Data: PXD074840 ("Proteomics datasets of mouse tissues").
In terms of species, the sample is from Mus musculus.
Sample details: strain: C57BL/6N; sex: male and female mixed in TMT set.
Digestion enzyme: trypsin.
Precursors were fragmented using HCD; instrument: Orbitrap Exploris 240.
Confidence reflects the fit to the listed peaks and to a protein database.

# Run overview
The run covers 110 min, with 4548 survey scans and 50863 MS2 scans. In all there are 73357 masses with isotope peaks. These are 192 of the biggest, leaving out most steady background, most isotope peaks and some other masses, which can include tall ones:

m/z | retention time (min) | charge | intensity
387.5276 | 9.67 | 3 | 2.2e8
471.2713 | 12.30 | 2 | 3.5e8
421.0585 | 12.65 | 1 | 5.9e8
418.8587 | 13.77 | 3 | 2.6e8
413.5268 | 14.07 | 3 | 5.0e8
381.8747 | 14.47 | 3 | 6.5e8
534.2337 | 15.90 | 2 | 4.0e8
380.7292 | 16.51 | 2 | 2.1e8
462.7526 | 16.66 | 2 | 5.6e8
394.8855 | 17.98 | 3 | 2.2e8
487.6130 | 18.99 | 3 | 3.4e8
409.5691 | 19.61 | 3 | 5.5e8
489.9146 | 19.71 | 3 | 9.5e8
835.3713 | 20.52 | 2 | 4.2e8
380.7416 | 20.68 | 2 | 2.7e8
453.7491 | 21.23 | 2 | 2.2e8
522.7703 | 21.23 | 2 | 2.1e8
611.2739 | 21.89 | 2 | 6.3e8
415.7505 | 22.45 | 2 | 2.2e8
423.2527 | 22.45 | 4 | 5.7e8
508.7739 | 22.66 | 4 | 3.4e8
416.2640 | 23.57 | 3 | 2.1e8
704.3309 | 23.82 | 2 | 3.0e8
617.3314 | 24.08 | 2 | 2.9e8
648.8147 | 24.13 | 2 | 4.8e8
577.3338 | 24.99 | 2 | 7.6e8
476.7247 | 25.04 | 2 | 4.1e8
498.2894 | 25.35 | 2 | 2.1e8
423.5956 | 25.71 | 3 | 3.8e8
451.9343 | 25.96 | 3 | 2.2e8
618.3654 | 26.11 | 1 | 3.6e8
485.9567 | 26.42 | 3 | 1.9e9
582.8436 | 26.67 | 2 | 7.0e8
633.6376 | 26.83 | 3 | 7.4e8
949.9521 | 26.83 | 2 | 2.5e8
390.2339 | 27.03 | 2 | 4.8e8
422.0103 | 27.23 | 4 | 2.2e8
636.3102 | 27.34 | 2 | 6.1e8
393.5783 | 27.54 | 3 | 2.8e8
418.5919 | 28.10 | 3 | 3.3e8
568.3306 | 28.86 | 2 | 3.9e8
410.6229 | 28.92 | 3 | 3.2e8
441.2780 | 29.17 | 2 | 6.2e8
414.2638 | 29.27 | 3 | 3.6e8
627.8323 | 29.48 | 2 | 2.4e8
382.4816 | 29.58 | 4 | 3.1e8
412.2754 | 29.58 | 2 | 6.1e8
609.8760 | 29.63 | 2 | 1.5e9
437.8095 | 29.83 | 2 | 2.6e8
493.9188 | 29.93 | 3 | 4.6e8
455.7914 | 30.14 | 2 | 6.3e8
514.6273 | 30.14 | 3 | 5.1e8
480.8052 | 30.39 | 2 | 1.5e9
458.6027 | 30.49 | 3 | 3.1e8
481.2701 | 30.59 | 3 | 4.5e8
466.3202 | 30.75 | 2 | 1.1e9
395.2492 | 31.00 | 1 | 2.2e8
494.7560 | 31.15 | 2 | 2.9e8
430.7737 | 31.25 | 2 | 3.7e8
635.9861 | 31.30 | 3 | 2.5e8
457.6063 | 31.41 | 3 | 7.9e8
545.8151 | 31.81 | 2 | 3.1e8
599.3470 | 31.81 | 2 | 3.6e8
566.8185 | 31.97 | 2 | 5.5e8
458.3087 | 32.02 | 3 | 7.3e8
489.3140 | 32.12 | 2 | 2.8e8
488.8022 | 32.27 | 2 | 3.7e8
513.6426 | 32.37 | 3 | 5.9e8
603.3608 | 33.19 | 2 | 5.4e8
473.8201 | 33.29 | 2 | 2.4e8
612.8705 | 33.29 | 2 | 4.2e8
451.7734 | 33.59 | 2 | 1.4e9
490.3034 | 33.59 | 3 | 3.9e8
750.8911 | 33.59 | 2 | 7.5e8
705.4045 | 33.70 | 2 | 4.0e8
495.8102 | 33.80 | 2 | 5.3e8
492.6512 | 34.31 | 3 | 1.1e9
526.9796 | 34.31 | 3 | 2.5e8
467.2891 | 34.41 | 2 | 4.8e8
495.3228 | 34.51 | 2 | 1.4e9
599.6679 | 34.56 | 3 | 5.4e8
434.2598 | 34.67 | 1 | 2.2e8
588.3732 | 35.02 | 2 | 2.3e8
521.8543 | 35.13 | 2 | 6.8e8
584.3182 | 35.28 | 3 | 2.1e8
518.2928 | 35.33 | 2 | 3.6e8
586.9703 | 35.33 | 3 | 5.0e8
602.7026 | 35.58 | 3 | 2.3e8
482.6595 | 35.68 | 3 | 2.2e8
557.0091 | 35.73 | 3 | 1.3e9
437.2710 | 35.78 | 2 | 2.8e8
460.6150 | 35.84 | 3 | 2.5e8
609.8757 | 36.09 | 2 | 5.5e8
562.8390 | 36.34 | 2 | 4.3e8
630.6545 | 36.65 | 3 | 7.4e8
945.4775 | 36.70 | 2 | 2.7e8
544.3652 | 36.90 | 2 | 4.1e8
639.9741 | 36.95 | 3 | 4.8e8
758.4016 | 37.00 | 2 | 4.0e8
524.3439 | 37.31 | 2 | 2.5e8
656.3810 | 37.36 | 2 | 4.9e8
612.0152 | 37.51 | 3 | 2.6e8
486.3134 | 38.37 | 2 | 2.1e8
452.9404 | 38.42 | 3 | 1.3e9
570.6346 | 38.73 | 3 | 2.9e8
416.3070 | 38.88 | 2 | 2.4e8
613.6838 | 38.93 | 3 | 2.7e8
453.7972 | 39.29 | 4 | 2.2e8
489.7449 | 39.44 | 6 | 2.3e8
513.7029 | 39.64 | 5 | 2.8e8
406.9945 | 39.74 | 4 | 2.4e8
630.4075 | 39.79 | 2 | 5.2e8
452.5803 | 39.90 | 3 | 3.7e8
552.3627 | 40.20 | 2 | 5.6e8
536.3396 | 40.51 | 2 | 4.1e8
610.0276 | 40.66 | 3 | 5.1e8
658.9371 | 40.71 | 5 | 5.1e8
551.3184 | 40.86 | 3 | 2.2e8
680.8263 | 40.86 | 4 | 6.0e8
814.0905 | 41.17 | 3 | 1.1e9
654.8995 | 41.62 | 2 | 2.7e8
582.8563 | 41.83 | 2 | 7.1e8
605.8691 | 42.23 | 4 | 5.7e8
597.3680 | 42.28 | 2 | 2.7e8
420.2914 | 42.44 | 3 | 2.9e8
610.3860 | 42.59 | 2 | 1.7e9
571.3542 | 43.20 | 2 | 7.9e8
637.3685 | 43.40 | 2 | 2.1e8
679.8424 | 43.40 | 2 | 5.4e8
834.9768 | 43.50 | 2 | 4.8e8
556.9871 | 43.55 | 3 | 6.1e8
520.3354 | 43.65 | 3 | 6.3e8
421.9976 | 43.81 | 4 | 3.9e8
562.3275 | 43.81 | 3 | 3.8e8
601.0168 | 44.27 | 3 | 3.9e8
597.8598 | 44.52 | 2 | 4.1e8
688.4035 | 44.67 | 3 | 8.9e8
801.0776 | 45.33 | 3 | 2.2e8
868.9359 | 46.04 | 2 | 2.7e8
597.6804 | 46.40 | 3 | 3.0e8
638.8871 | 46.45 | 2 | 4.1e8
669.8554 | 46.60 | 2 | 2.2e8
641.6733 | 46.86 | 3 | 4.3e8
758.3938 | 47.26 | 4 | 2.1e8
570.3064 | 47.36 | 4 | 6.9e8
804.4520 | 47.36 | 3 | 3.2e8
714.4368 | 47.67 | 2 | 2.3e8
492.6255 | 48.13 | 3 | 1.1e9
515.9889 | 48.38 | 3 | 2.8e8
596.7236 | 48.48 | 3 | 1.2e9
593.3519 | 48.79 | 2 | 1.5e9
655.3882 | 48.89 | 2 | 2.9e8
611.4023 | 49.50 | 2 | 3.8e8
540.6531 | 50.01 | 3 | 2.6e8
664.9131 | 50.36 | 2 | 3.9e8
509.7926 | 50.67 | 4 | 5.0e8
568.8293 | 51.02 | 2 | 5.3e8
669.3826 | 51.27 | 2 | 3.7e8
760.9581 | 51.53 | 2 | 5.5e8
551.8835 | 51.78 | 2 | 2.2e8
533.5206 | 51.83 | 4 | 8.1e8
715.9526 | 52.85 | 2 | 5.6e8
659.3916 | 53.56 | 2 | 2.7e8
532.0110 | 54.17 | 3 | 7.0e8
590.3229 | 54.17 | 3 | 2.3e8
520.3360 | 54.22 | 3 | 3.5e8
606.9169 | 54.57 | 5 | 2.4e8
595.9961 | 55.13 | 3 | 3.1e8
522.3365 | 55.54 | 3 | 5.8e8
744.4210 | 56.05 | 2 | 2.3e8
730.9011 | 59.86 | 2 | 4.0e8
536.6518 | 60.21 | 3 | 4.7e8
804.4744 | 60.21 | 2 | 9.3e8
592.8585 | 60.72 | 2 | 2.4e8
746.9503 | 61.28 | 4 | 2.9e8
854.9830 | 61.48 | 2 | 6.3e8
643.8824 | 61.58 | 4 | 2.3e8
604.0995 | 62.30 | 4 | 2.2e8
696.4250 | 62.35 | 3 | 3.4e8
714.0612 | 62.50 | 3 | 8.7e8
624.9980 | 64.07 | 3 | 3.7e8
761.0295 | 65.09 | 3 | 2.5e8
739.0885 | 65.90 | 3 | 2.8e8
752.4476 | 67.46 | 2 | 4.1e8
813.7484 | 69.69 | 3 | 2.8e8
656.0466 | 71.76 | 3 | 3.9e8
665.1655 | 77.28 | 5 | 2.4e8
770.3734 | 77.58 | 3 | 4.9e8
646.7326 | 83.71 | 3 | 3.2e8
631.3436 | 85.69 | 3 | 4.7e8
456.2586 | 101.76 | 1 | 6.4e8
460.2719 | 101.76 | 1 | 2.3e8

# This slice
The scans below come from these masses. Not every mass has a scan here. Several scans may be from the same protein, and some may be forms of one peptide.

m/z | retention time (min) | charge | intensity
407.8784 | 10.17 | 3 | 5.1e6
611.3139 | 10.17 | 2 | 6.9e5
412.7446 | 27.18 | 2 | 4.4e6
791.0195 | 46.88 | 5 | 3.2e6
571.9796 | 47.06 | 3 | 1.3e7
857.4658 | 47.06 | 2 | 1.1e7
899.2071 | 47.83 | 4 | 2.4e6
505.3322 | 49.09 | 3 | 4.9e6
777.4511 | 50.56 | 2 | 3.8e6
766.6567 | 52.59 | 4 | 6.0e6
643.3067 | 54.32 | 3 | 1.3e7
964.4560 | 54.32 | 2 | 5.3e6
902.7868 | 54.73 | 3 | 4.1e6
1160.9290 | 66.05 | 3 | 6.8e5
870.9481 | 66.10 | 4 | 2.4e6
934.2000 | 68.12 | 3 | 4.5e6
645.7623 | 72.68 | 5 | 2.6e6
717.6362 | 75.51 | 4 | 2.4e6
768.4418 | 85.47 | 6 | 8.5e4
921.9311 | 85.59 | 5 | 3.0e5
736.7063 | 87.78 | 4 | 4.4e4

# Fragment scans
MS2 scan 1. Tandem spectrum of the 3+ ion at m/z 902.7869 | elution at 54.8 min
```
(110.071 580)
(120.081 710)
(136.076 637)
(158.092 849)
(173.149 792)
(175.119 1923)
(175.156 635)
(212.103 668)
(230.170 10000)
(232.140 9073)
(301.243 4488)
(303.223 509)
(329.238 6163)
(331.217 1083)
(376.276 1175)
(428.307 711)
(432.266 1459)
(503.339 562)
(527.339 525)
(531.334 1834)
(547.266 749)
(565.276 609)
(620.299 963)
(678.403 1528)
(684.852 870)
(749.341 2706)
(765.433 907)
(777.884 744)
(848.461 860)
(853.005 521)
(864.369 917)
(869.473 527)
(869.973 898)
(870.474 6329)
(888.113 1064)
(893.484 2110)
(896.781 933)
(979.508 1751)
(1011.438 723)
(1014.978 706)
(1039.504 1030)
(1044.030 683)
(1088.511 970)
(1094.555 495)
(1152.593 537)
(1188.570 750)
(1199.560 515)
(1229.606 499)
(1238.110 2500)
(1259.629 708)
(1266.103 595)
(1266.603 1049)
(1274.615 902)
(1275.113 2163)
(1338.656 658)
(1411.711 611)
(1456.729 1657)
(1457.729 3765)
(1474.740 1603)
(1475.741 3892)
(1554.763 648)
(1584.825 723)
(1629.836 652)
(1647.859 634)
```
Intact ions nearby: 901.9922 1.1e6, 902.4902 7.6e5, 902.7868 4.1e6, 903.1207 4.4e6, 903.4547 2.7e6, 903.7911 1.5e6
Leading candidate: (tmt)-TTVFSC(cam)NLGEK(tmt)FDETTADGR - near certain
From: Fatty acid-binding protein 5 (Fabp5, Q05816)
Explained peaks:
- Imm-F, 120.081
- y(1)-NH3, 158.092
- y(1), 175.119
- cleaved tag, 230.170
- y(2), 232.140
- a(1), 303.223
- b(1), 331.217
- b(2), 432.266
- a(3), 503.339
- b(3), 531.334
- y(6), 620.299
- b(4), 678.403
- y(10)²⁺, 684.852
- y(7), 749.341
- b(5), 765.433
- y(12)²⁺, 777.884
- b(11)²⁺, 848.461
- y(8), 864.369
- precursor-H2O³⁺, 896.781
- b(13)²⁺, 979.508
- y(9), 1011.438
- y(16)²⁺, 1014.978
- b(7), 1039.504
- b(14)²⁺, 1044.030
- y(17)²⁺, 1088.511
- b(15)²⁺, 1094.555
- b(8), 1152.593
- y(19)²⁺, 1188.570
- b(18)-NH3²⁺, 1229.606
- b(18)²⁺, 1238.110
- b(10), 1338.656
- y(12), 1554.763

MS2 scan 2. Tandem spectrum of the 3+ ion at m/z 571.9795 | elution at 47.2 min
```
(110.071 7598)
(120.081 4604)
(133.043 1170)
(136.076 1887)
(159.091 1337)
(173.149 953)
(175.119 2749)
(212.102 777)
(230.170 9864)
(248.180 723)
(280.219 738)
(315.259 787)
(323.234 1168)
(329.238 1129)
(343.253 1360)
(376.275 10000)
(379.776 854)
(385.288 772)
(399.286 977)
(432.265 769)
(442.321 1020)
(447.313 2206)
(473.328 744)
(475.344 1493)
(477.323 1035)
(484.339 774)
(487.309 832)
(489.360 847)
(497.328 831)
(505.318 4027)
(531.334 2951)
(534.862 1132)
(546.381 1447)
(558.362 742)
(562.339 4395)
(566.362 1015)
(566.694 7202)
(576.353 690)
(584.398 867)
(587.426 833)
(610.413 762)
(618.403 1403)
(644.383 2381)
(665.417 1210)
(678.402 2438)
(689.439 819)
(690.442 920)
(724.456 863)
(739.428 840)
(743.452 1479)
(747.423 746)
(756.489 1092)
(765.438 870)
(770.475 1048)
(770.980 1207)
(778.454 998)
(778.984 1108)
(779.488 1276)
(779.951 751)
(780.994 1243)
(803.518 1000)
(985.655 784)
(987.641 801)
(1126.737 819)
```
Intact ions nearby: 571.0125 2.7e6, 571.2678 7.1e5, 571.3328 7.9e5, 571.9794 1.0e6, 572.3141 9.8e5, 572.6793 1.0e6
Relative to scan 1, the neutral mass is about 992.42 Da lighter. Shared peaks include scan 1's b(2), b(3), b(4) and b(5). Shifted by that mass: scan 1's y(12) to 562.339 (y(3) here).
Leading candidate: (tmt)-TTVFSC(cam)NLGEK(tmt) - near certain
From: Fatty acid-binding protein 5 (Fabp5, Q05816)
Explained peaks:
- Imm-F, 120.081
- Imm-C(cam), 133.043
- cleaved tag, 230.170
- y(1), 376.275
- b(2), 432.265
- y(2)-H2O, 487.309
- y(2), 505.318
- b(3), 531.334
- y(3), 562.339
- b(4), 678.402
- b(5)-H2O, 747.423
- b(5), 765.438

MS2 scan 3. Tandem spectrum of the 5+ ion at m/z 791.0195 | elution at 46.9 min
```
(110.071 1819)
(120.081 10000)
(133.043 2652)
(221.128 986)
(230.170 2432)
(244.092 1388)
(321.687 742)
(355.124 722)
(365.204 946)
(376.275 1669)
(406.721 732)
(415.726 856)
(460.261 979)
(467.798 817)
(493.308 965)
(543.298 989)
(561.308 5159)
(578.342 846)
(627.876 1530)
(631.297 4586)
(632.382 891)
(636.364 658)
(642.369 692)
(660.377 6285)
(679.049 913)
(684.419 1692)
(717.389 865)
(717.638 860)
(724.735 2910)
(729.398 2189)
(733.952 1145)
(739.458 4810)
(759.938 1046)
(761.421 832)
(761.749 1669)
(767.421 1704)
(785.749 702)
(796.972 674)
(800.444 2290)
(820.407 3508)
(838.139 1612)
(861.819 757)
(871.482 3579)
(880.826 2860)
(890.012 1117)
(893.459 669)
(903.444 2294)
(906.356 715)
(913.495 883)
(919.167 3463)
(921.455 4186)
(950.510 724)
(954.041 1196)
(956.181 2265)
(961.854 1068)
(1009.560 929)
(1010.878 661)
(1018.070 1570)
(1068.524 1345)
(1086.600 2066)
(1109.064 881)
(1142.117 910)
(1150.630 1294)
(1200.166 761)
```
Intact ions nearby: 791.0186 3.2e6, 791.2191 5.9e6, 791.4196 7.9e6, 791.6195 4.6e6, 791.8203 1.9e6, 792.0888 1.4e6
Leading candidate: (tmt)-TETVC(cam)TFQDGALVQHQQWDGK(tmt)ESTITRK(tmt) - near certain
From: Fatty acid-binding protein 5 (Fabp5, Q05816)
Explained peaks:
- Imm-H, 110.071
- Imm-F, 120.081
- Imm-C(cam), 133.043
- cleaved tag, 230.170
- int(QD), 244.092
- y(1), 376.275
- b(2), 460.261
- y(6)²⁺, 467.798
- y(9)³⁺, 493.308
- b(3)-H2O, 543.298
- b(3), 561.308
- a(4), 632.382
- y(12)³⁺, 636.364
- b(4)-H2O, 642.369
- b(4), 660.377
- y(13)³⁺, 679.049
- y(14)³⁺, 724.735
- y(9)²⁺, 739.458
- y(15)³⁺, 767.421
- y(10)²⁺, 796.972
- y(16)³⁺, 800.444
- b(5), 820.407
- y(17)³⁺, 838.139
- y(18)³⁺, 861.819
- y(19)³⁺, 880.826
- y(11)²⁺, 890.012
- a(6), 893.459
- b(6)-H2O, 903.444
- y(20)³⁺, 919.167
- b(6), 921.455
- y(12)²⁺, 954.041
- y(21)³⁺, 961.854
- y(13)-NH3²⁺, 1009.560
- y(22)³⁺, 1010.878
- y(13)²⁺, 1018.070
- b(7), 1068.524
- y(14)²⁺, 1086.600
- y(15)-NH3²⁺, 1142.117
- y(15)²⁺, 1150.630
- y(16)²⁺, 1200.166

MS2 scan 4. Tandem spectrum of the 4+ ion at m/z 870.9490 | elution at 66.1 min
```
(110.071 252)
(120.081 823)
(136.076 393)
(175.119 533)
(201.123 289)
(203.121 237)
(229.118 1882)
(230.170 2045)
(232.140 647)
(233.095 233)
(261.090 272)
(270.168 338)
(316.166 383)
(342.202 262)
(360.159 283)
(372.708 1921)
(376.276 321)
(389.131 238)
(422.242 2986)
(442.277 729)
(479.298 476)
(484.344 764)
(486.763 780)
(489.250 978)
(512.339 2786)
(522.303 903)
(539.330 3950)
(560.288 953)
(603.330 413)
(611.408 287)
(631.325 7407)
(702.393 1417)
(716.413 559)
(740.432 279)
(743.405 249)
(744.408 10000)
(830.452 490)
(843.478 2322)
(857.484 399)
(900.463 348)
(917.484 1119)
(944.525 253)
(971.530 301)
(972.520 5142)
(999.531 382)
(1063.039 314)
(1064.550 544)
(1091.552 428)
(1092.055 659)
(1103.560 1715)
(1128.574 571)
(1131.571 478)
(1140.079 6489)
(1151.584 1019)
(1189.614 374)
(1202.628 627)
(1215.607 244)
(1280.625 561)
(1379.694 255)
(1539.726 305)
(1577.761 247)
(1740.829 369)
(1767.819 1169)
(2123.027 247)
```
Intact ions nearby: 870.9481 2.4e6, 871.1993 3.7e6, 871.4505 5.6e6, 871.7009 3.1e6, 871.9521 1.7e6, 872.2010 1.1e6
Leading candidate: (tmt)-SGDAAIVEMVPGK(tmt)PMC(cam)VESFSQYPPLGR - near certain
From: Elongation factor 1-alpha 2 (Eef1a2, P62631)
Explained peaks:
- Imm-F, 120.081
- Imm-Y, 136.076
- y(1), 175.119
- int(VE-CO), 201.123
- int(VE), 229.118
- cleaved tag, 230.170
- y(2), 232.140
- int(EM-CO), 233.095
- int(EM), 261.090
- y(5)²⁺, 270.168
- int(IVE), 342.202
- int(VEM), 360.159
- int(PMC(cam)), 389.131
- y(4), 442.277
- b(3), 489.250
- int(PGK(tmt)), 512.339
- y(5)-NH3, 522.303
- y(5), 539.330
- b(4), 560.288
- a(5), 603.330
- int(VPGK(tmt)), 611.408
- b(5), 631.325
- y(6), 702.393
- a(6), 716.413
- int(PGK(tmt)PM), 740.432
- b(6), 744.408
- y(7), 830.452
- b(7), 843.478
- b(13)²⁺, 857.484
- y(8)-NH3, 900.463
- y(8), 917.484
- a(8), 944.525
- b(15)²⁺, 971.530
- b(8), 972.520
- y(16)²⁺, 1063.039
- y(9), 1064.550
- y(17)²⁺, 1091.552
- y(17)²⁺ M+1, 1092.055
- b(9), 1103.560
- y(18)-NH3²⁺, 1131.571
- y(18)²⁺, 1140.079
- y(10), 1151.584
- y(19)²⁺, 1189.614
- b(10), 1202.628
- y(11), 1280.625
- y(12), 1379.694
- y(13), 1539.726
- y(15), 1767.819

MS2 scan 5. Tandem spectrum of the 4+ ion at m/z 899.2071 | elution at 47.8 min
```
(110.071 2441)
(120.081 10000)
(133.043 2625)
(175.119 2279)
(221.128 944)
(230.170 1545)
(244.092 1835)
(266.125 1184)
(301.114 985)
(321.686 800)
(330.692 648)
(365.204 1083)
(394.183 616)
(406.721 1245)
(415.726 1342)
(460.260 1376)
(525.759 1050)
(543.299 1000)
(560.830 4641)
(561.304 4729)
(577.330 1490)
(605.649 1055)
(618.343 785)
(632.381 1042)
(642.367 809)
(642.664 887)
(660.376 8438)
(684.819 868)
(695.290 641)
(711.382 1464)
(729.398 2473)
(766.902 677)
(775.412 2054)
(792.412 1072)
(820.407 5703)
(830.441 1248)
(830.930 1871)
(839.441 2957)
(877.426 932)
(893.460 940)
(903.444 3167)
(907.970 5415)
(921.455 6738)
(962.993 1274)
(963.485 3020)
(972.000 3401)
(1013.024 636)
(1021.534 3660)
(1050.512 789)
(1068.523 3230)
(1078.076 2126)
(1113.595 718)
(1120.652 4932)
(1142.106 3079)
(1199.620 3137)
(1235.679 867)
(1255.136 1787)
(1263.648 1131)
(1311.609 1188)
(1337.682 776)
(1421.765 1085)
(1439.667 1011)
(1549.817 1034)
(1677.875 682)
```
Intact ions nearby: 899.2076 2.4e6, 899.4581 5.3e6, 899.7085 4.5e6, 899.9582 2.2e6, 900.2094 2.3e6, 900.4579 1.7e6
Against scan 3, this peptide measures about 357.26 Da lighter. The peaks in common include that scan's b(2), b(3), b(4), b(5), b(6) and b(7). Shifted by that mass, divided by the ion's charge: scan 3's y(9)²⁺ to 560.830 (y(8)²⁺ here), y(10)²⁺ to 618.343 (y(9)²⁺ here), y(11)²⁺ to 711.382 (y(10)²⁺ here), y(12)²⁺ to 775.412 (y(11)²⁺ here), y(13)²⁺ to 839.441 (y(12)²⁺ here).
Leading candidate: (tmt)-TETVC(cam)TFQDGALVQHQQWDGK(tmt)ESTITR - near certain
From: Fatty acid-binding protein 5 (Fabp5, Q05816)
Explained peaks:
- Imm-H, 110.071
- Imm-F, 120.081
- Imm-C(cam), 133.043
- y(1), 175.119
- cleaved tag, 230.170
- int(QD), 244.092
- int(QH), 266.125
- int(QDG), 301.114
- int(QHQ), 394.183
- b(2), 460.260
- b(3)-H2O, 543.299
- y(8)²⁺, 560.830
- b(3), 561.304
- y(5), 577.330
- y(13)³⁺, 605.649
- y(9)²⁺, 618.343
- a(4), 632.381
- b(4)-H2O, 642.367
- b(4), 660.376
- y(10)²⁺, 711.382
- y(11)-NH3²⁺, 766.902
- y(11)²⁺, 775.412
- a(5), 792.412
- b(5), 820.407
- y(12)-H2O²⁺, 830.441
- y(12)-NH3²⁺, 830.930
- y(12)²⁺, 839.441
- a(6), 893.460
- b(6)-H2O, 903.444
- y(13)²⁺, 907.970
- b(6), 921.455
- y(14)-H2O²⁺, 962.993
- b(21)³⁺, 963.485
- y(14)²⁺, 972.000
- y(15)-NH3²⁺, 1013.024
- y(15)²⁺, 1021.534
- b(7)-H2O, 1050.512
- b(7), 1068.523
- y(16)²⁺, 1078.076
- y(17)²⁺, 1113.595
- y(8), 1120.652
- y(18)²⁺, 1142.106
- y(19)²⁺, 1199.620
- y(9), 1235.679
- y(20)-NH3²⁺, 1255.136
- y(20)²⁺, 1263.648
- b(9), 1311.609
- y(10), 1421.765
- b(11), 1439.667
- y(11), 1549.817
- y(12), 1677.875

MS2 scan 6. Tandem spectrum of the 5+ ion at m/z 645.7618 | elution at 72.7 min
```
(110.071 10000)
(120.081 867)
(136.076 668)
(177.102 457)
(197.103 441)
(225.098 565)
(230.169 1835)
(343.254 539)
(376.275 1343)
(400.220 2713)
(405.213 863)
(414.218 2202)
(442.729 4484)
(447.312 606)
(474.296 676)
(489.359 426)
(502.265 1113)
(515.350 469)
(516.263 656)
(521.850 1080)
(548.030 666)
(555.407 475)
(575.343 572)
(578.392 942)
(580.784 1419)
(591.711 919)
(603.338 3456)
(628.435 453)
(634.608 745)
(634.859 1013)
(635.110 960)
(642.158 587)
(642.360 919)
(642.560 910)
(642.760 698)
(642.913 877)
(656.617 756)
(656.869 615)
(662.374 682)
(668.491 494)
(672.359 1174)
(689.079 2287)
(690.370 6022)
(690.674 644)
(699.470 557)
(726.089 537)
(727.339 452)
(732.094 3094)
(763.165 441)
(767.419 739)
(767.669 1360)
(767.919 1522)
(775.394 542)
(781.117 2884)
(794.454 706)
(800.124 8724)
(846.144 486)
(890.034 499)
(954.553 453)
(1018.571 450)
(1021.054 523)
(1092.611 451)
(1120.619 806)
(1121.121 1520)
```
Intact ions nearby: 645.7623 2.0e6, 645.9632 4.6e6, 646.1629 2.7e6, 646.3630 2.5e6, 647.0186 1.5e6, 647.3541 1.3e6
Leading candidate: (tmt)-LMESHGFEEYMK(tmt)ELGVGLALRK(tmt) - near certain
From: Fatty acid-binding protein 5 (Fabp5, Q05816)
Explained peaks:
- Imm-H, 110.071
- Imm-F, 120.081
- Imm-Y, 136.076
- int(SH-CO), 197.103
- int(SH), 225.098
- cleaved tag, 230.169
- b(1), 343.254
- y(1), 376.275
- b(5)-H2O²⁺, 405.213
- b(5)²⁺, 414.218
- b(6)²⁺, 442.729
- b(2), 474.296
- y(2)-NH3, 515.350
- b(7)²⁺, 516.263
- y(8)²⁺, 521.850
- y(11)³⁺, 548.030
- a(3), 575.343
- y(9)²⁺, 578.392
- b(8)²⁺, 580.784
- y(12)³⁺, 591.711
- b(3), 603.338
- y(3)-NH3, 628.435
- precursor-H2O⁵⁺, 642.158
- precursor-NH3⁵⁺, 642.360
- precursor-NH3⁵⁺ M+1, 642.560
- precursor-NH3⁵⁺ M+2, 642.760
- y(10)²⁺, 642.913
- a(4), 662.374
- b(4)-H2O, 672.359
- y(14)³⁺, 689.079
- b(4), 690.370
- b(13)³⁺, 690.674
- y(4)-NH3, 699.470
- y(15)³⁺, 732.094
- y(16)³⁺, 781.117
- y(17)³⁺, 800.124

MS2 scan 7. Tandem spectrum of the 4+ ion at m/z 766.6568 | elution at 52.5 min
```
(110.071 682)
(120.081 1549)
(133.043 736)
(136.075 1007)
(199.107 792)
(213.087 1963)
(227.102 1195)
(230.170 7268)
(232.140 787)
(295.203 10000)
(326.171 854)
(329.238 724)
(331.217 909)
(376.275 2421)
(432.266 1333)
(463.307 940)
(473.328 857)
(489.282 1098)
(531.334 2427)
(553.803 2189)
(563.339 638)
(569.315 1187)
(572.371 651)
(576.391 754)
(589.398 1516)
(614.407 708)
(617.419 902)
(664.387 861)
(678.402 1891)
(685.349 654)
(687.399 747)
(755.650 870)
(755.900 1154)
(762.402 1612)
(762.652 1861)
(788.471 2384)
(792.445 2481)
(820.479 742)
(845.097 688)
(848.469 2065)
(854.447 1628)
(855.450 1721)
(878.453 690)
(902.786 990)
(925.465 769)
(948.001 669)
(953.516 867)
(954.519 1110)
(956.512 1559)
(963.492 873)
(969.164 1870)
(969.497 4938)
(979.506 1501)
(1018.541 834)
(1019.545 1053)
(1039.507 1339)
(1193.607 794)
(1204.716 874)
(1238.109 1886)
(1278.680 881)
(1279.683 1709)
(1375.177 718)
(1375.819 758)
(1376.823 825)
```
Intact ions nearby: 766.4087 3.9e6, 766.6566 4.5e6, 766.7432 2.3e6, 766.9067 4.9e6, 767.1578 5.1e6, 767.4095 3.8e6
Relative to scan 1, the neutral mass is about 357.26 Da heavier. Shared peaks include that scan's b(1), b(2), b(3), b(4), b(7), b(13)²⁺ and b(18)²⁺. Moved by the same mass, divided by the ion's charge: scan 1's y(2) to 589.398 (y(3) here), y(12)²⁺ to 956.512 (y(13)²⁺ here), y(16)²⁺ to 1193.607 (y(17)²⁺ here).
Leading candidate: (tmt)-TTVFSC(cam)NLGEK(tmt)FDETTADGRK(tmt) - near certain
From: Fatty acid-binding protein 5 (Fabp5, Q05816)
Explained peaks:
- Imm-F, 120.081
- Imm-C(cam), 133.043
- cleaved tag, 230.170
- y(3)²⁺, 295.203
- b(1), 331.217
- y(1), 376.275
- b(2), 432.266
- y(7)²⁺, 489.282
- b(3), 531.334
- y(8)²⁺, 553.803
- y(3)-NH3, 572.371
- y(3), 589.398
- b(4), 678.402
- y(4)-NH3, 687.399
- precursor-NH3⁴⁺, 762.402
- precursor-NH3⁴⁺ M+1, 762.652
- y(18)³⁺, 845.097
- b(6), 925.465
- y(13)-NH3²⁺, 948.001
- y(13)²⁺, 956.512
- b(13)²⁺, 979.506
- b(7), 1039.507
- y(17)²⁺, 1193.607
- b(18)²⁺, 1238.109
Looks chimeric with: (tmt)-YLGTQPEPDIVGLDSGHIR (3+, m/z 766.08): b(3) 563.339, y(5) 569.315, b(4) 664.387, b(5) 792.445, y(8) 854.447, y(9) 953.516, b(7) 1018.541, y(12) 1278.680

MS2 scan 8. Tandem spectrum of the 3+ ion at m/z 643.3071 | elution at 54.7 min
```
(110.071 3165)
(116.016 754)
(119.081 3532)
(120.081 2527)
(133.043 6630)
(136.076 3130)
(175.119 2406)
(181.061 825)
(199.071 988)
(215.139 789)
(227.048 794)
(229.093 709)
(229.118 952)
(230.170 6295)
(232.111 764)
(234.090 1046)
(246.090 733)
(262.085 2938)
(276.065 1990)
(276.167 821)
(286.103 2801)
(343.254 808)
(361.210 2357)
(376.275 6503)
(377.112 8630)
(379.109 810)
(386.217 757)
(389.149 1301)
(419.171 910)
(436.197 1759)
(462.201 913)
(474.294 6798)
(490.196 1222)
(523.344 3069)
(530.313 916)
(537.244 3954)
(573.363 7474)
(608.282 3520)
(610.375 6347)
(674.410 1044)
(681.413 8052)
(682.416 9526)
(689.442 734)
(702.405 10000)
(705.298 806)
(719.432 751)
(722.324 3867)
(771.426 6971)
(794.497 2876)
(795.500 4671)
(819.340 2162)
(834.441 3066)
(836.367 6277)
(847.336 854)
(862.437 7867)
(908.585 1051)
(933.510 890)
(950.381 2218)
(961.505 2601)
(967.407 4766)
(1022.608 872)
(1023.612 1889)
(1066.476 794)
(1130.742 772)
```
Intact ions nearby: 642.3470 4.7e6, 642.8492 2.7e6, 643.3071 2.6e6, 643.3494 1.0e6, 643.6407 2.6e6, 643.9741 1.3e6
Leading candidate: (tmt)-MIVEC(cam)VMNNATC(cam)TR - near certain
From: Fatty acid-binding protein 5 (Fabp5, Q05816)
Explained peaks:
- Imm-C(cam), 133.043
- y(1), 175.119
- cleaved tag, 230.170
- y(2), 276.167
- b(1), 361.210
- int(VEC(cam)), 389.149
- y(3)-NH3, 419.171
- y(3), 436.197
- b(2), 474.294
- y(4), 537.244
- b(3), 573.363
- y(5), 608.282
- a(4), 674.410
- b(4), 702.405
- y(6)-NH3, 705.298
- y(6), 722.324
- y(7)-NH3, 819.340
- a(5), 834.441
- y(7), 836.367
- b(5), 862.437
- a(6), 933.510
- y(8)-NH3, 950.381
- b(6), 961.505
- y(8), 967.407
- y(9), 1066.476

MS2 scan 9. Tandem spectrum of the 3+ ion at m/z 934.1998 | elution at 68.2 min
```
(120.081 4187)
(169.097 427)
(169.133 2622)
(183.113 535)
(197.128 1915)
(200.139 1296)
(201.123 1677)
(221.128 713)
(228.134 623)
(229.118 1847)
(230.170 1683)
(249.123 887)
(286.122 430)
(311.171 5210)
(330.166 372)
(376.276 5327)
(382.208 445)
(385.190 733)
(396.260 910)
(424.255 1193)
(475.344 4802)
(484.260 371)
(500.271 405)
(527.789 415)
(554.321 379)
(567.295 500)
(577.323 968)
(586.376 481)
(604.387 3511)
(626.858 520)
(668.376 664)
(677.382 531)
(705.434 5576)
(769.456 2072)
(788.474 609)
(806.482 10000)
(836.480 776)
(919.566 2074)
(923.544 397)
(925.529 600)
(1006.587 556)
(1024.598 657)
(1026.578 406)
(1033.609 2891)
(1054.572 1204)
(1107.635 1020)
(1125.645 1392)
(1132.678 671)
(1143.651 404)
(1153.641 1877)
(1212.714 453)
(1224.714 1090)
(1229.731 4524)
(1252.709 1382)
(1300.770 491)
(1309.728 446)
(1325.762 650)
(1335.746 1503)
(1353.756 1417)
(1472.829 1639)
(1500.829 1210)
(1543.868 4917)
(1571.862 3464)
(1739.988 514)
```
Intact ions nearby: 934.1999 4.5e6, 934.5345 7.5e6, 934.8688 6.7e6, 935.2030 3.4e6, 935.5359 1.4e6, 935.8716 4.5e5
Leading candidate: VETGILRPGMVVTFAPVNITTEVK(tmt) - near certain
From: Elongation factor 1-alpha 2 (Eef1a2, P62631)
Explained peaks:
- Imm-F, 120.081
- int(AP), 169.097
- int(PV-CO), 169.133
- int(PV), 197.128
- int(NI-CO), 200.139
- a(2), 201.123
- int(TF-CO), 221.128
- int(NI), 228.134
- b(2), 229.118
- cleaved tag, 230.170
- int(TF), 249.123
- int(PGM), 286.122
- int(PVN), 311.171
- b(3), 330.166
- y(1), 376.276
- int(APVN), 382.208
- int(PGMV), 385.190
- int(PVNI), 424.255
- y(2), 475.344
- int(PGMVV), 484.260
- b(5), 500.271
- b(10)²⁺, 527.789
- b(11)²⁺, 577.323
- y(3)-H2O, 586.376
- y(3), 604.387
- b(12)²⁺, 626.858
- b(13)-H2O²⁺, 668.376
- b(13)²⁺, 677.382
- y(4), 705.434
- b(7), 769.456
- y(5)-H2O, 788.474
- y(5), 806.482
- y(6), 919.566
- a(10), 1026.578
- y(7), 1033.609
- b(10), 1054.572
- a(11), 1125.645
- y(8), 1132.678
- b(11), 1153.641
- y(9)-NH3, 1212.714
- a(12), 1224.714
- y(9), 1229.731
- b(12), 1252.709
- y(10), 1300.770
- a(13), 1325.762
- b(13)-H2O, 1335.746
- b(13), 1353.756
- a(14), 1472.829
- b(14), 1500.829
- a(15), 1543.868
- b(15), 1571.862

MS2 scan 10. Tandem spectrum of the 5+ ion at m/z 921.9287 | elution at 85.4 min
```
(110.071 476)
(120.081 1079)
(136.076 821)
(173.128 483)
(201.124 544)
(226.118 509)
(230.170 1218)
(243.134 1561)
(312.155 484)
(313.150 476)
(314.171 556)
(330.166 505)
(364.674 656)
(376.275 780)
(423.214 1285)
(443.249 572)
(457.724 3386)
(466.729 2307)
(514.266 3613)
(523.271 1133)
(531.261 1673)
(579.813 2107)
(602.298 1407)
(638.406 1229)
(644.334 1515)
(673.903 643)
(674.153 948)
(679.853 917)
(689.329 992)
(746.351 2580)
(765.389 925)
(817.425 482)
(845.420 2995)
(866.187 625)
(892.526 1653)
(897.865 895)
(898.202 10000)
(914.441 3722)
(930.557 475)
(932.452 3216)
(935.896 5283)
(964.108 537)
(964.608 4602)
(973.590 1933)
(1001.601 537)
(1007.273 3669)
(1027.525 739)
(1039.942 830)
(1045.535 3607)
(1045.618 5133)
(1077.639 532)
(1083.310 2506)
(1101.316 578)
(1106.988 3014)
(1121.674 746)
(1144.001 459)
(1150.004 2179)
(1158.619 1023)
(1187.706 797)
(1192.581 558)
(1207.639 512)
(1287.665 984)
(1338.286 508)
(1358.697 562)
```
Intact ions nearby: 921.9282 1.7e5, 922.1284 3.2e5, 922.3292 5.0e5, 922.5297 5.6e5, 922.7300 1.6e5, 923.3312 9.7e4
Leading candidate: (tmt)-EGN(deam)ASGVSLLEALDTILPPTRPTDK(tmt)PLRLPLQDVYK(tmt) - very likely
From: Elongation factor 1-alpha 2 (Eef1a2, P62631)
Explained peaks:
- Imm-Y, 136.076
- int(SL-CO), 173.128
- int(SL), 201.124
- cleaved tag, 230.170
- int(LE), 243.134
- int(LDT-H2O), 312.155
- int(LEA), 314.171
- int(LDT), 330.166
- y(1), 376.275
- int(SLLE), 443.249
- b(3), 531.261
- b(4), 602.298
- y(3), 638.406
- b(5), 689.329
- b(6), 746.351
- a(7), 817.425
- b(7), 845.420
- y(19)³⁺, 898.202
- b(8)-H2O, 914.441
- b(8), 932.452
- y(20)³⁺, 935.896
- y(12)²⁺, 964.608
- y(21)³⁺, 973.590
- y(22)³⁺, 1007.273
- b(9)-H2O, 1027.525
- b(9), 1045.535
- y(23)³⁺, 1045.618
- y(24)³⁺, 1083.310
- y(25)³⁺, 1106.988
- y(26)³⁺, 1150.004
- b(10), 1158.619
- y(27)³⁺, 1187.706
- b(11), 1287.665
- y(19)-NH3²⁺, 1338.286
- b(12), 1358.697

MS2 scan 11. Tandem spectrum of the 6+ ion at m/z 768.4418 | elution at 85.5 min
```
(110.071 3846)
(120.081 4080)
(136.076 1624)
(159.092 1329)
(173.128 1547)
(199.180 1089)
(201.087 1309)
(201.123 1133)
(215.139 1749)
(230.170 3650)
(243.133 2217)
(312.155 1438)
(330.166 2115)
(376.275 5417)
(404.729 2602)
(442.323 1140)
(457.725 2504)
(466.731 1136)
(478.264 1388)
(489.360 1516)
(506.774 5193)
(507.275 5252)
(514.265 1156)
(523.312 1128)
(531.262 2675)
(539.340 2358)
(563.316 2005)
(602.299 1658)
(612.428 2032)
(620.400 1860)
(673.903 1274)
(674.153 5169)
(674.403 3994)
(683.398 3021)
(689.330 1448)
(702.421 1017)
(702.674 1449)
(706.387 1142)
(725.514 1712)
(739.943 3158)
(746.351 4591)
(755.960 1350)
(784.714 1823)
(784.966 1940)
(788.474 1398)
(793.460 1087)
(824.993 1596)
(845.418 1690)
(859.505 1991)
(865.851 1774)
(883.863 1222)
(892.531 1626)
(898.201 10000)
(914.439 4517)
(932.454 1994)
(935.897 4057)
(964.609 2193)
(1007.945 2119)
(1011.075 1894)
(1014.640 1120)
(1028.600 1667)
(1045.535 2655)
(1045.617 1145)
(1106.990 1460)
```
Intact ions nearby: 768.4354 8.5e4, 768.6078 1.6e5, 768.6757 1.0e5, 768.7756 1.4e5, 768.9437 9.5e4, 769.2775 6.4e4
Same neutral mass as scan 10, in a different charge state and at about the same time. The peaks in common include that scan's b(8), b(9), y(1), y(12)²⁺, y(19)³⁺, y(20)³⁺, y(23)³⁺ and y(25)³⁺.
Leading candidate: (tmt)-EGN(deam)ASGVSLLEALDTILPPTRPTDK(tmt)PLRLPLQDVYK(tmt) - very likely
From: Elongation factor 1-alpha 2 (Eef1a2, P62631)
Explained peaks:
- Imm-Y, 136.076
- cleaved tag, 230.170
- int(LDT-H2O), 312.155
- int(LDT), 330.166
- y(1), 376.275
- b(3), 531.262
- y(2), 539.340
- b(4), 602.299
- y(3)-H2O, 620.400
- b(5), 689.330
- b(6), 746.351
- b(7), 845.418
- y(18)³⁺, 865.851
- y(19)³⁺, 898.201
- b(8)-H2O, 914.439
- b(8), 932.454
- y(20)³⁺, 935.897
- y(12)²⁺, 964.609
- b(9), 1045.535
- y(23)³⁺, 1045.617
- y(25)³⁺, 1106.990

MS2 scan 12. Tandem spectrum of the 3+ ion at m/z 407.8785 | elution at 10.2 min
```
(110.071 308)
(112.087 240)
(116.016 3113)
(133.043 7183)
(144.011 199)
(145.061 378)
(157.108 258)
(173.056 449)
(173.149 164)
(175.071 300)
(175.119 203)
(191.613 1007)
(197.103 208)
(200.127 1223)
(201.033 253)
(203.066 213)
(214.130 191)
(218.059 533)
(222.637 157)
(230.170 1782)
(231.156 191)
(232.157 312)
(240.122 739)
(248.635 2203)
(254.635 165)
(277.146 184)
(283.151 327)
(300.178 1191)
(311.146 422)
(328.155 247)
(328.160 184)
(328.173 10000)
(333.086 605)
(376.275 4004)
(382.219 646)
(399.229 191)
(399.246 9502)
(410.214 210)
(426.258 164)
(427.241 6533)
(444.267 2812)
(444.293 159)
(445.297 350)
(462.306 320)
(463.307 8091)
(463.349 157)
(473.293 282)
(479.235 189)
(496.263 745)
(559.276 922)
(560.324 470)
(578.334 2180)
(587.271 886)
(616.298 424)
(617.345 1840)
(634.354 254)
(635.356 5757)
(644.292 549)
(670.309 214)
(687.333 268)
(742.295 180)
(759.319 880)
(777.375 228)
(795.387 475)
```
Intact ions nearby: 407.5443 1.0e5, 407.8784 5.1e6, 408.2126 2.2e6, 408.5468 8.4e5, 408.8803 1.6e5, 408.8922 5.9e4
Leading candidate: RGNVC(cam)GDSK(tmt) - near certain
From: Elongation factor 1-alpha 2 (Eef1a2, P62631)
Explained peaks:
- Imm-R-NH3, 112.087
- Imm-C(cam), 133.043
- int(GD-CO), 145.061
- int(GD), 173.056
- int(DS-CO), 175.071
- b(2)-NH3, 197.103
- int(DS), 203.066
- b(2), 214.130
- int(C(cam)G), 218.059
- cleaved tag, 230.170
- y(2)²⁺, 232.157
- a(3), 300.178
- b(3)-NH3, 311.146
- b(3), 328.173
- int(C(cam)GD), 333.086
- y(1), 376.275
- a(4), 399.246
- b(4)-NH3, 410.214
- b(4), 427.241
- y(2)-H2O, 445.297
- y(2), 463.307
- a(5), 559.276
- y(3)-H2O, 560.324
- y(3), 578.334
- b(5), 587.271
- a(6), 616.298
- y(4)-H2O, 617.345
- y(4), 635.356
- b(6), 644.292
- b(7)-NH3, 742.295
- b(7), 759.319
- y(5)-H2O, 777.375
- y(5), 795.387

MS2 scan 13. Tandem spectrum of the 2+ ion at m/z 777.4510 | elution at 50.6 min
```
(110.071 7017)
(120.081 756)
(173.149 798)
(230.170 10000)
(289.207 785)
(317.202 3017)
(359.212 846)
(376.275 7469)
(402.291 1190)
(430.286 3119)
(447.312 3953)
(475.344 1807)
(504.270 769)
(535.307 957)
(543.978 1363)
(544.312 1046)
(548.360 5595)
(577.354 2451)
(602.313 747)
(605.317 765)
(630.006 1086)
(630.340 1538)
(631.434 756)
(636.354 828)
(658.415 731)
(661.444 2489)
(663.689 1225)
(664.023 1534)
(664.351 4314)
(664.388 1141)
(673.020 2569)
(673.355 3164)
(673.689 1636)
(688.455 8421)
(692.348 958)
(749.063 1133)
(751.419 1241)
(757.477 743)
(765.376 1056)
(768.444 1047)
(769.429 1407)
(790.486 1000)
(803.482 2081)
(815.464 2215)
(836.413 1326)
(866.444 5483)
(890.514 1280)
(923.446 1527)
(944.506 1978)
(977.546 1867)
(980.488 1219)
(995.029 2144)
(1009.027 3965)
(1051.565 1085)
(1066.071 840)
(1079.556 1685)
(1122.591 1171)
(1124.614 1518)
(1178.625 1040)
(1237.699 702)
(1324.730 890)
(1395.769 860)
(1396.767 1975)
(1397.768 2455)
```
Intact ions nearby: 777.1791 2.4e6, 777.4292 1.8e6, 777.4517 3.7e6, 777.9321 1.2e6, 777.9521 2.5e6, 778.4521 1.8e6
Leading candidate: (tmt)-SLFSSN(deam)GGVVK(tmt) - near certain
From: Polypyrimidine tract-binding protein 1 (Ptbp1, P17225)
Explained peaks:
- Imm-F, 120.081
- cleaved tag, 230.170
- a(1), 289.207
- b(1), 317.202
- y(1), 376.275
- a(2), 402.291
- b(2), 430.286
- y(2), 475.344
- b(3), 577.354
- y(4), 631.434
- b(4), 664.388
- y(5), 688.455
- b(5), 751.419
- precursor-H2O²⁺, 768.444
- y(6), 803.482
- b(6), 866.444
- y(7), 890.514
- y(8), 977.546
- b(8), 980.488
- a(9), 1051.565
- b(9), 1079.556
- y(9), 1124.614
- b(10), 1178.625
- y(10), 1237.699

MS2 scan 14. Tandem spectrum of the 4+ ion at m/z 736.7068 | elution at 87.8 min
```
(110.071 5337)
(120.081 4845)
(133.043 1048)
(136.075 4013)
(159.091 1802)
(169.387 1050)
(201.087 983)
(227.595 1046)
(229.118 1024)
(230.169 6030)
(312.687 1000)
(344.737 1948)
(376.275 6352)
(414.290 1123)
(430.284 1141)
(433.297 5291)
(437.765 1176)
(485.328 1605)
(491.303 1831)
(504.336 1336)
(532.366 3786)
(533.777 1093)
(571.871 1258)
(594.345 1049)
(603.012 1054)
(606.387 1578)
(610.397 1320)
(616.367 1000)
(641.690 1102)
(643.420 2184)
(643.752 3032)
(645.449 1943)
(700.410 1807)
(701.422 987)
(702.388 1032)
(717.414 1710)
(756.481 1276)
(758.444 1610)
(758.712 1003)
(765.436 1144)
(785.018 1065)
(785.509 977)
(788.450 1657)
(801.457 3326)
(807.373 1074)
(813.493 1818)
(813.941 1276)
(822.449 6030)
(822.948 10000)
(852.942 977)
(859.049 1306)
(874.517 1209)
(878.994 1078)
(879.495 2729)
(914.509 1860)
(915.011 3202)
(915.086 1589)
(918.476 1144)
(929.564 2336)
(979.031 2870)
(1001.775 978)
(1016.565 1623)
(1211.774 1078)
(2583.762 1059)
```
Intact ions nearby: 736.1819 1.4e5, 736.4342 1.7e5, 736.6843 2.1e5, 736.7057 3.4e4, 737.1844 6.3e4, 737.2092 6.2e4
Leading candidate: (tmt)-ALAMTALDVIFK(tmt)PALLEGVRK(tmt) - near certain
From: Xaa-Arg dipeptidase (Pm20d2, A3KG59)
Explained peaks:
- Imm-F, 120.081
- cleaved tag, 230.169
- y(4)²⁺, 344.737
- y(1), 376.275
- b(2), 414.290
- b(3), 485.328
- y(9)²⁺, 606.387
- y(12)³⁺, 610.397
- b(4), 616.367
- y(13)³⁺, 643.420
- y(13)³⁺ M+1, 643.752
- b(5), 717.414
- y(10)²⁺, 785.018
- b(6), 788.450
- y(12)²⁺, 915.086
- b(8), 1016.565
- y(9), 1211.774

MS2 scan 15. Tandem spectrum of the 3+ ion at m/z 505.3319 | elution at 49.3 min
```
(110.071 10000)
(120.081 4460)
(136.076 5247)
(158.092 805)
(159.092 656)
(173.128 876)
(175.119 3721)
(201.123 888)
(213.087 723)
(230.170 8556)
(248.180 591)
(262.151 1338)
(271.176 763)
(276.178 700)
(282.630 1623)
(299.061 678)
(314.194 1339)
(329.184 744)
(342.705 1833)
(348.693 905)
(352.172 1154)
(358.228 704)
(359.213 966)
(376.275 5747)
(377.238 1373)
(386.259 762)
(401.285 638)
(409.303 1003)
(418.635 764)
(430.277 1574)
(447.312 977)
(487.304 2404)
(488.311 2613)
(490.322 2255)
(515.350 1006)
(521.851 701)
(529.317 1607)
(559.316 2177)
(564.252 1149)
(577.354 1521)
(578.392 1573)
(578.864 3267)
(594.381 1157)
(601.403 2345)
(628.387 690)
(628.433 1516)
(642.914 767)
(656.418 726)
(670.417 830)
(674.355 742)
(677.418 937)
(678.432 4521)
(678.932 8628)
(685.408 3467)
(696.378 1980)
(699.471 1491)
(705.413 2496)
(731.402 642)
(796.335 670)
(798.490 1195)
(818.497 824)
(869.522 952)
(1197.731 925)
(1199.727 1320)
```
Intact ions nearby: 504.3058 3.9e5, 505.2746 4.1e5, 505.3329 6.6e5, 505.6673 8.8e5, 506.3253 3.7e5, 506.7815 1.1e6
Against scan 6, this peptide measures about 1710.80 Da lighter. Shared peaks include that scan's y(1), y(8)²⁺ and y(9)²⁺.
Leading candidate: (tmt)-ELGVGLALRK(tmt) - near certain
From: Fatty acid-binding protein 5 (Fabp5, Q05816)
Explained peaks:
- cleaved tag, 230.170
- b(1), 359.213
- y(1), 376.275
- y(2)-NH3, 515.350
- y(8)²⁺, 521.851
- b(3), 529.317
- y(9)²⁺, 578.392
- b(4), 628.387
- y(3)-NH3, 628.433
- b(5), 685.408
- y(4)-NH3, 699.471
- b(6), 798.490
- b(7), 869.522

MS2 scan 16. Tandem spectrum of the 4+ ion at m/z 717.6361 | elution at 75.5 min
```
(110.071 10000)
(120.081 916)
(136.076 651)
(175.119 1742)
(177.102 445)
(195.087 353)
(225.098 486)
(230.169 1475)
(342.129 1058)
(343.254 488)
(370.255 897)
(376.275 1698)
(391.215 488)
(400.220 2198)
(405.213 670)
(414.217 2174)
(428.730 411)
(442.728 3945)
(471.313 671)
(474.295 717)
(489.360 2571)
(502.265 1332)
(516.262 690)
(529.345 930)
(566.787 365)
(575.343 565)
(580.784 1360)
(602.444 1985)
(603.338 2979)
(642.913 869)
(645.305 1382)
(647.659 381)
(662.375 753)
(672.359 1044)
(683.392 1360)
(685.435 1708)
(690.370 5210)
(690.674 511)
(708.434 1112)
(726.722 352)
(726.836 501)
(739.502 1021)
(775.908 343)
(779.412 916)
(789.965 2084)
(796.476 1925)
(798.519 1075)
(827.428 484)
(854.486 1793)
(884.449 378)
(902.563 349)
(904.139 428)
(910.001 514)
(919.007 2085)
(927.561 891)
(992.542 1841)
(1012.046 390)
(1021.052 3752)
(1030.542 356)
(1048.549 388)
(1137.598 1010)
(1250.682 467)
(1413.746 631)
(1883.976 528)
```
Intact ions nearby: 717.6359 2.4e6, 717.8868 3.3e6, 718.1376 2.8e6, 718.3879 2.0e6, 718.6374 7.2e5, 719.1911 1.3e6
Against scan 6, the neutral mass is about 357.26 Da lighter. Recurring here: that scan's b(2), b(3), b(4), b(5)²⁺, b(6)²⁺, b(7)²⁺, b(8)²⁺ and b(13)³⁺.
Leading candidate: (tmt)-LMESHGFEEYMK(tmt)ELGVGLALR - near certain
From: Fatty acid-binding protein 5 (Fabp5, Q05816)
Explained peaks:
- Imm-H, 110.071
- Imm-F, 120.081
- Imm-Y, 136.076
- y(1), 175.119
- int(HG), 195.087
- int(SH), 225.098
- cleaved tag, 230.169
- b(1), 343.254
- b(5)-H2O²⁺, 405.213
- b(5)²⁺, 414.217
- b(6)²⁺, 442.728
- b(2), 474.295
- b(7)²⁺, 516.262
- y(5), 529.345
- a(3), 575.343
- b(8)²⁺, 580.784
- b(3), 603.338
- y(10)²⁺, 642.913
- b(9)²⁺, 645.305
- b(12)³⁺, 647.659
- a(4), 662.375
- b(4)-H2O, 672.359
- y(7), 685.435
- b(4), 690.370
- b(13)³⁺, 690.674
- y(11)²⁺, 708.434
- y(17)³⁺, 726.722
- b(10)²⁺, 726.836
- y(12)²⁺, 789.965
- y(8), 798.519
- b(5), 827.428
- y(13)²⁺, 854.486
- b(6), 884.449
- y(14)-H2O²⁺, 910.001
- y(14)²⁺, 919.007
- y(9), 927.561
- y(15)²⁺, 992.542
- y(16)-H2O²⁺, 1012.046
- y(16)²⁺, 1021.052
Looks chimeric with: (tmt)-GLAPDLPEDLYHLIK(tmt) (3+, m/z 718.09): y(1) 376.275, b(3) 471.313, y(2) 489.360, y(3) 602.444, b(5) 683.392, y(4) 739.502, b(6) 796.476, y(5) 902.563, b(9) 1137.598, b(10) 1250.682, b(11) 1413.746

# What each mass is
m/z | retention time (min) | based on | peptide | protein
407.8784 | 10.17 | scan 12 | RGNVC(cam)GDSK(tmt) | Eef1a2
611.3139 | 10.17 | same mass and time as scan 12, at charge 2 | RGNVC(cam)GDSK(tmt) | Eef1a2
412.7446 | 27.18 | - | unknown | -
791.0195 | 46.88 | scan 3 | (tmt)-TETVC(cam)TFQDGALVQHQQWDGK(tmt)ESTITRK(tmt) | Fabp5
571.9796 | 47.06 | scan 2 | (tmt)-TTVFSC(cam)NLGEK(tmt) | Fabp5
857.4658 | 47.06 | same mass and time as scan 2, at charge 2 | (tmt)-TTVFSC(cam)NLGEK(tmt) | Fabp5
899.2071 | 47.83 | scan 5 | (tmt)-TETVC(cam)TFQDGALVQHQQWDGK(tmt)ESTITR | Fabp5
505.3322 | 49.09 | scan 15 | (tmt)-ELGVGLALRK(tmt) | Fabp5
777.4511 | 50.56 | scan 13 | (tmt)-SLFSSN(deam)GGVVK(tmt) | Ptbp1
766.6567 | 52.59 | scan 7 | (tmt)-TTVFSC(cam)NLGEK(tmt)FDETTADGRK(tmt) | Fabp5
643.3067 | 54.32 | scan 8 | (tmt)-MIVEC(cam)VMNNATC(cam)TR | Fabp5
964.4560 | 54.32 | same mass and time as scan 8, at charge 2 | (tmt)-MIVEC(cam)VMNNATC(cam)TR | Fabp5
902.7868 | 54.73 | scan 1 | (tmt)-TTVFSC(cam)NLGEK(tmt)FDETTADGR | Fabp5
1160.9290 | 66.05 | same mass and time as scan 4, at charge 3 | (tmt)-SGDAAIVEMVPGK(tmt)PMC(cam)VESFSQYPPLGR | Eef1a2
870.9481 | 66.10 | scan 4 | (tmt)-SGDAAIVEMVPGK(tmt)PMC(cam)VESFSQYPPLGR | Eef1a2
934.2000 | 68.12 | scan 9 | VETGILRPGMVVTFAPVNITTEVK(tmt) | Eef1a2
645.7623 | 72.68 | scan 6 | (tmt)-LMESHGFEEYMK(tmt)ELGVGLALRK(tmt) | Fabp5
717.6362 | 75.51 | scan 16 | (tmt)-LMESHGFEEYMK(tmt)ELGVGLALR | Fabp5
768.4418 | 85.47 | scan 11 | (tmt)-EGN(deam)ASGVSLLEALDTILPPTRPTDK(tmt)PLRLPLQDVYK(tmt) | Eef1a2
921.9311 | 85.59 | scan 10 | (tmt)-EGN(deam)ASGVSLLEALDTILPPTRPTDK(tmt)PLRLPLQDVYK(tmt) | Eef1a2
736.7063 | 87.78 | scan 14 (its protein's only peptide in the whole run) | (tmt)-ALAMTALDVIFK(tmt)PALLEGVRK(tmt) | Pm20d2 (rests on one peptide)

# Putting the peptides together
- Scans 1, 2, 3, 5, 6, 7, 8, 15 and 16: 9 peptides of Fatty acid-binding protein 5 (Fabp5, Q05816). These scans cover residues 13-34, 62-110 and 116-129 of its 135 residues.
- Scans 4, 9, 10, 11 and 12: 4 peptides of Elongation factor 1-alpha 2 (Eef1a2, P62631). These scans cover residues 220-255, 267-290, 322-330 and 396-423 of its 463 residues.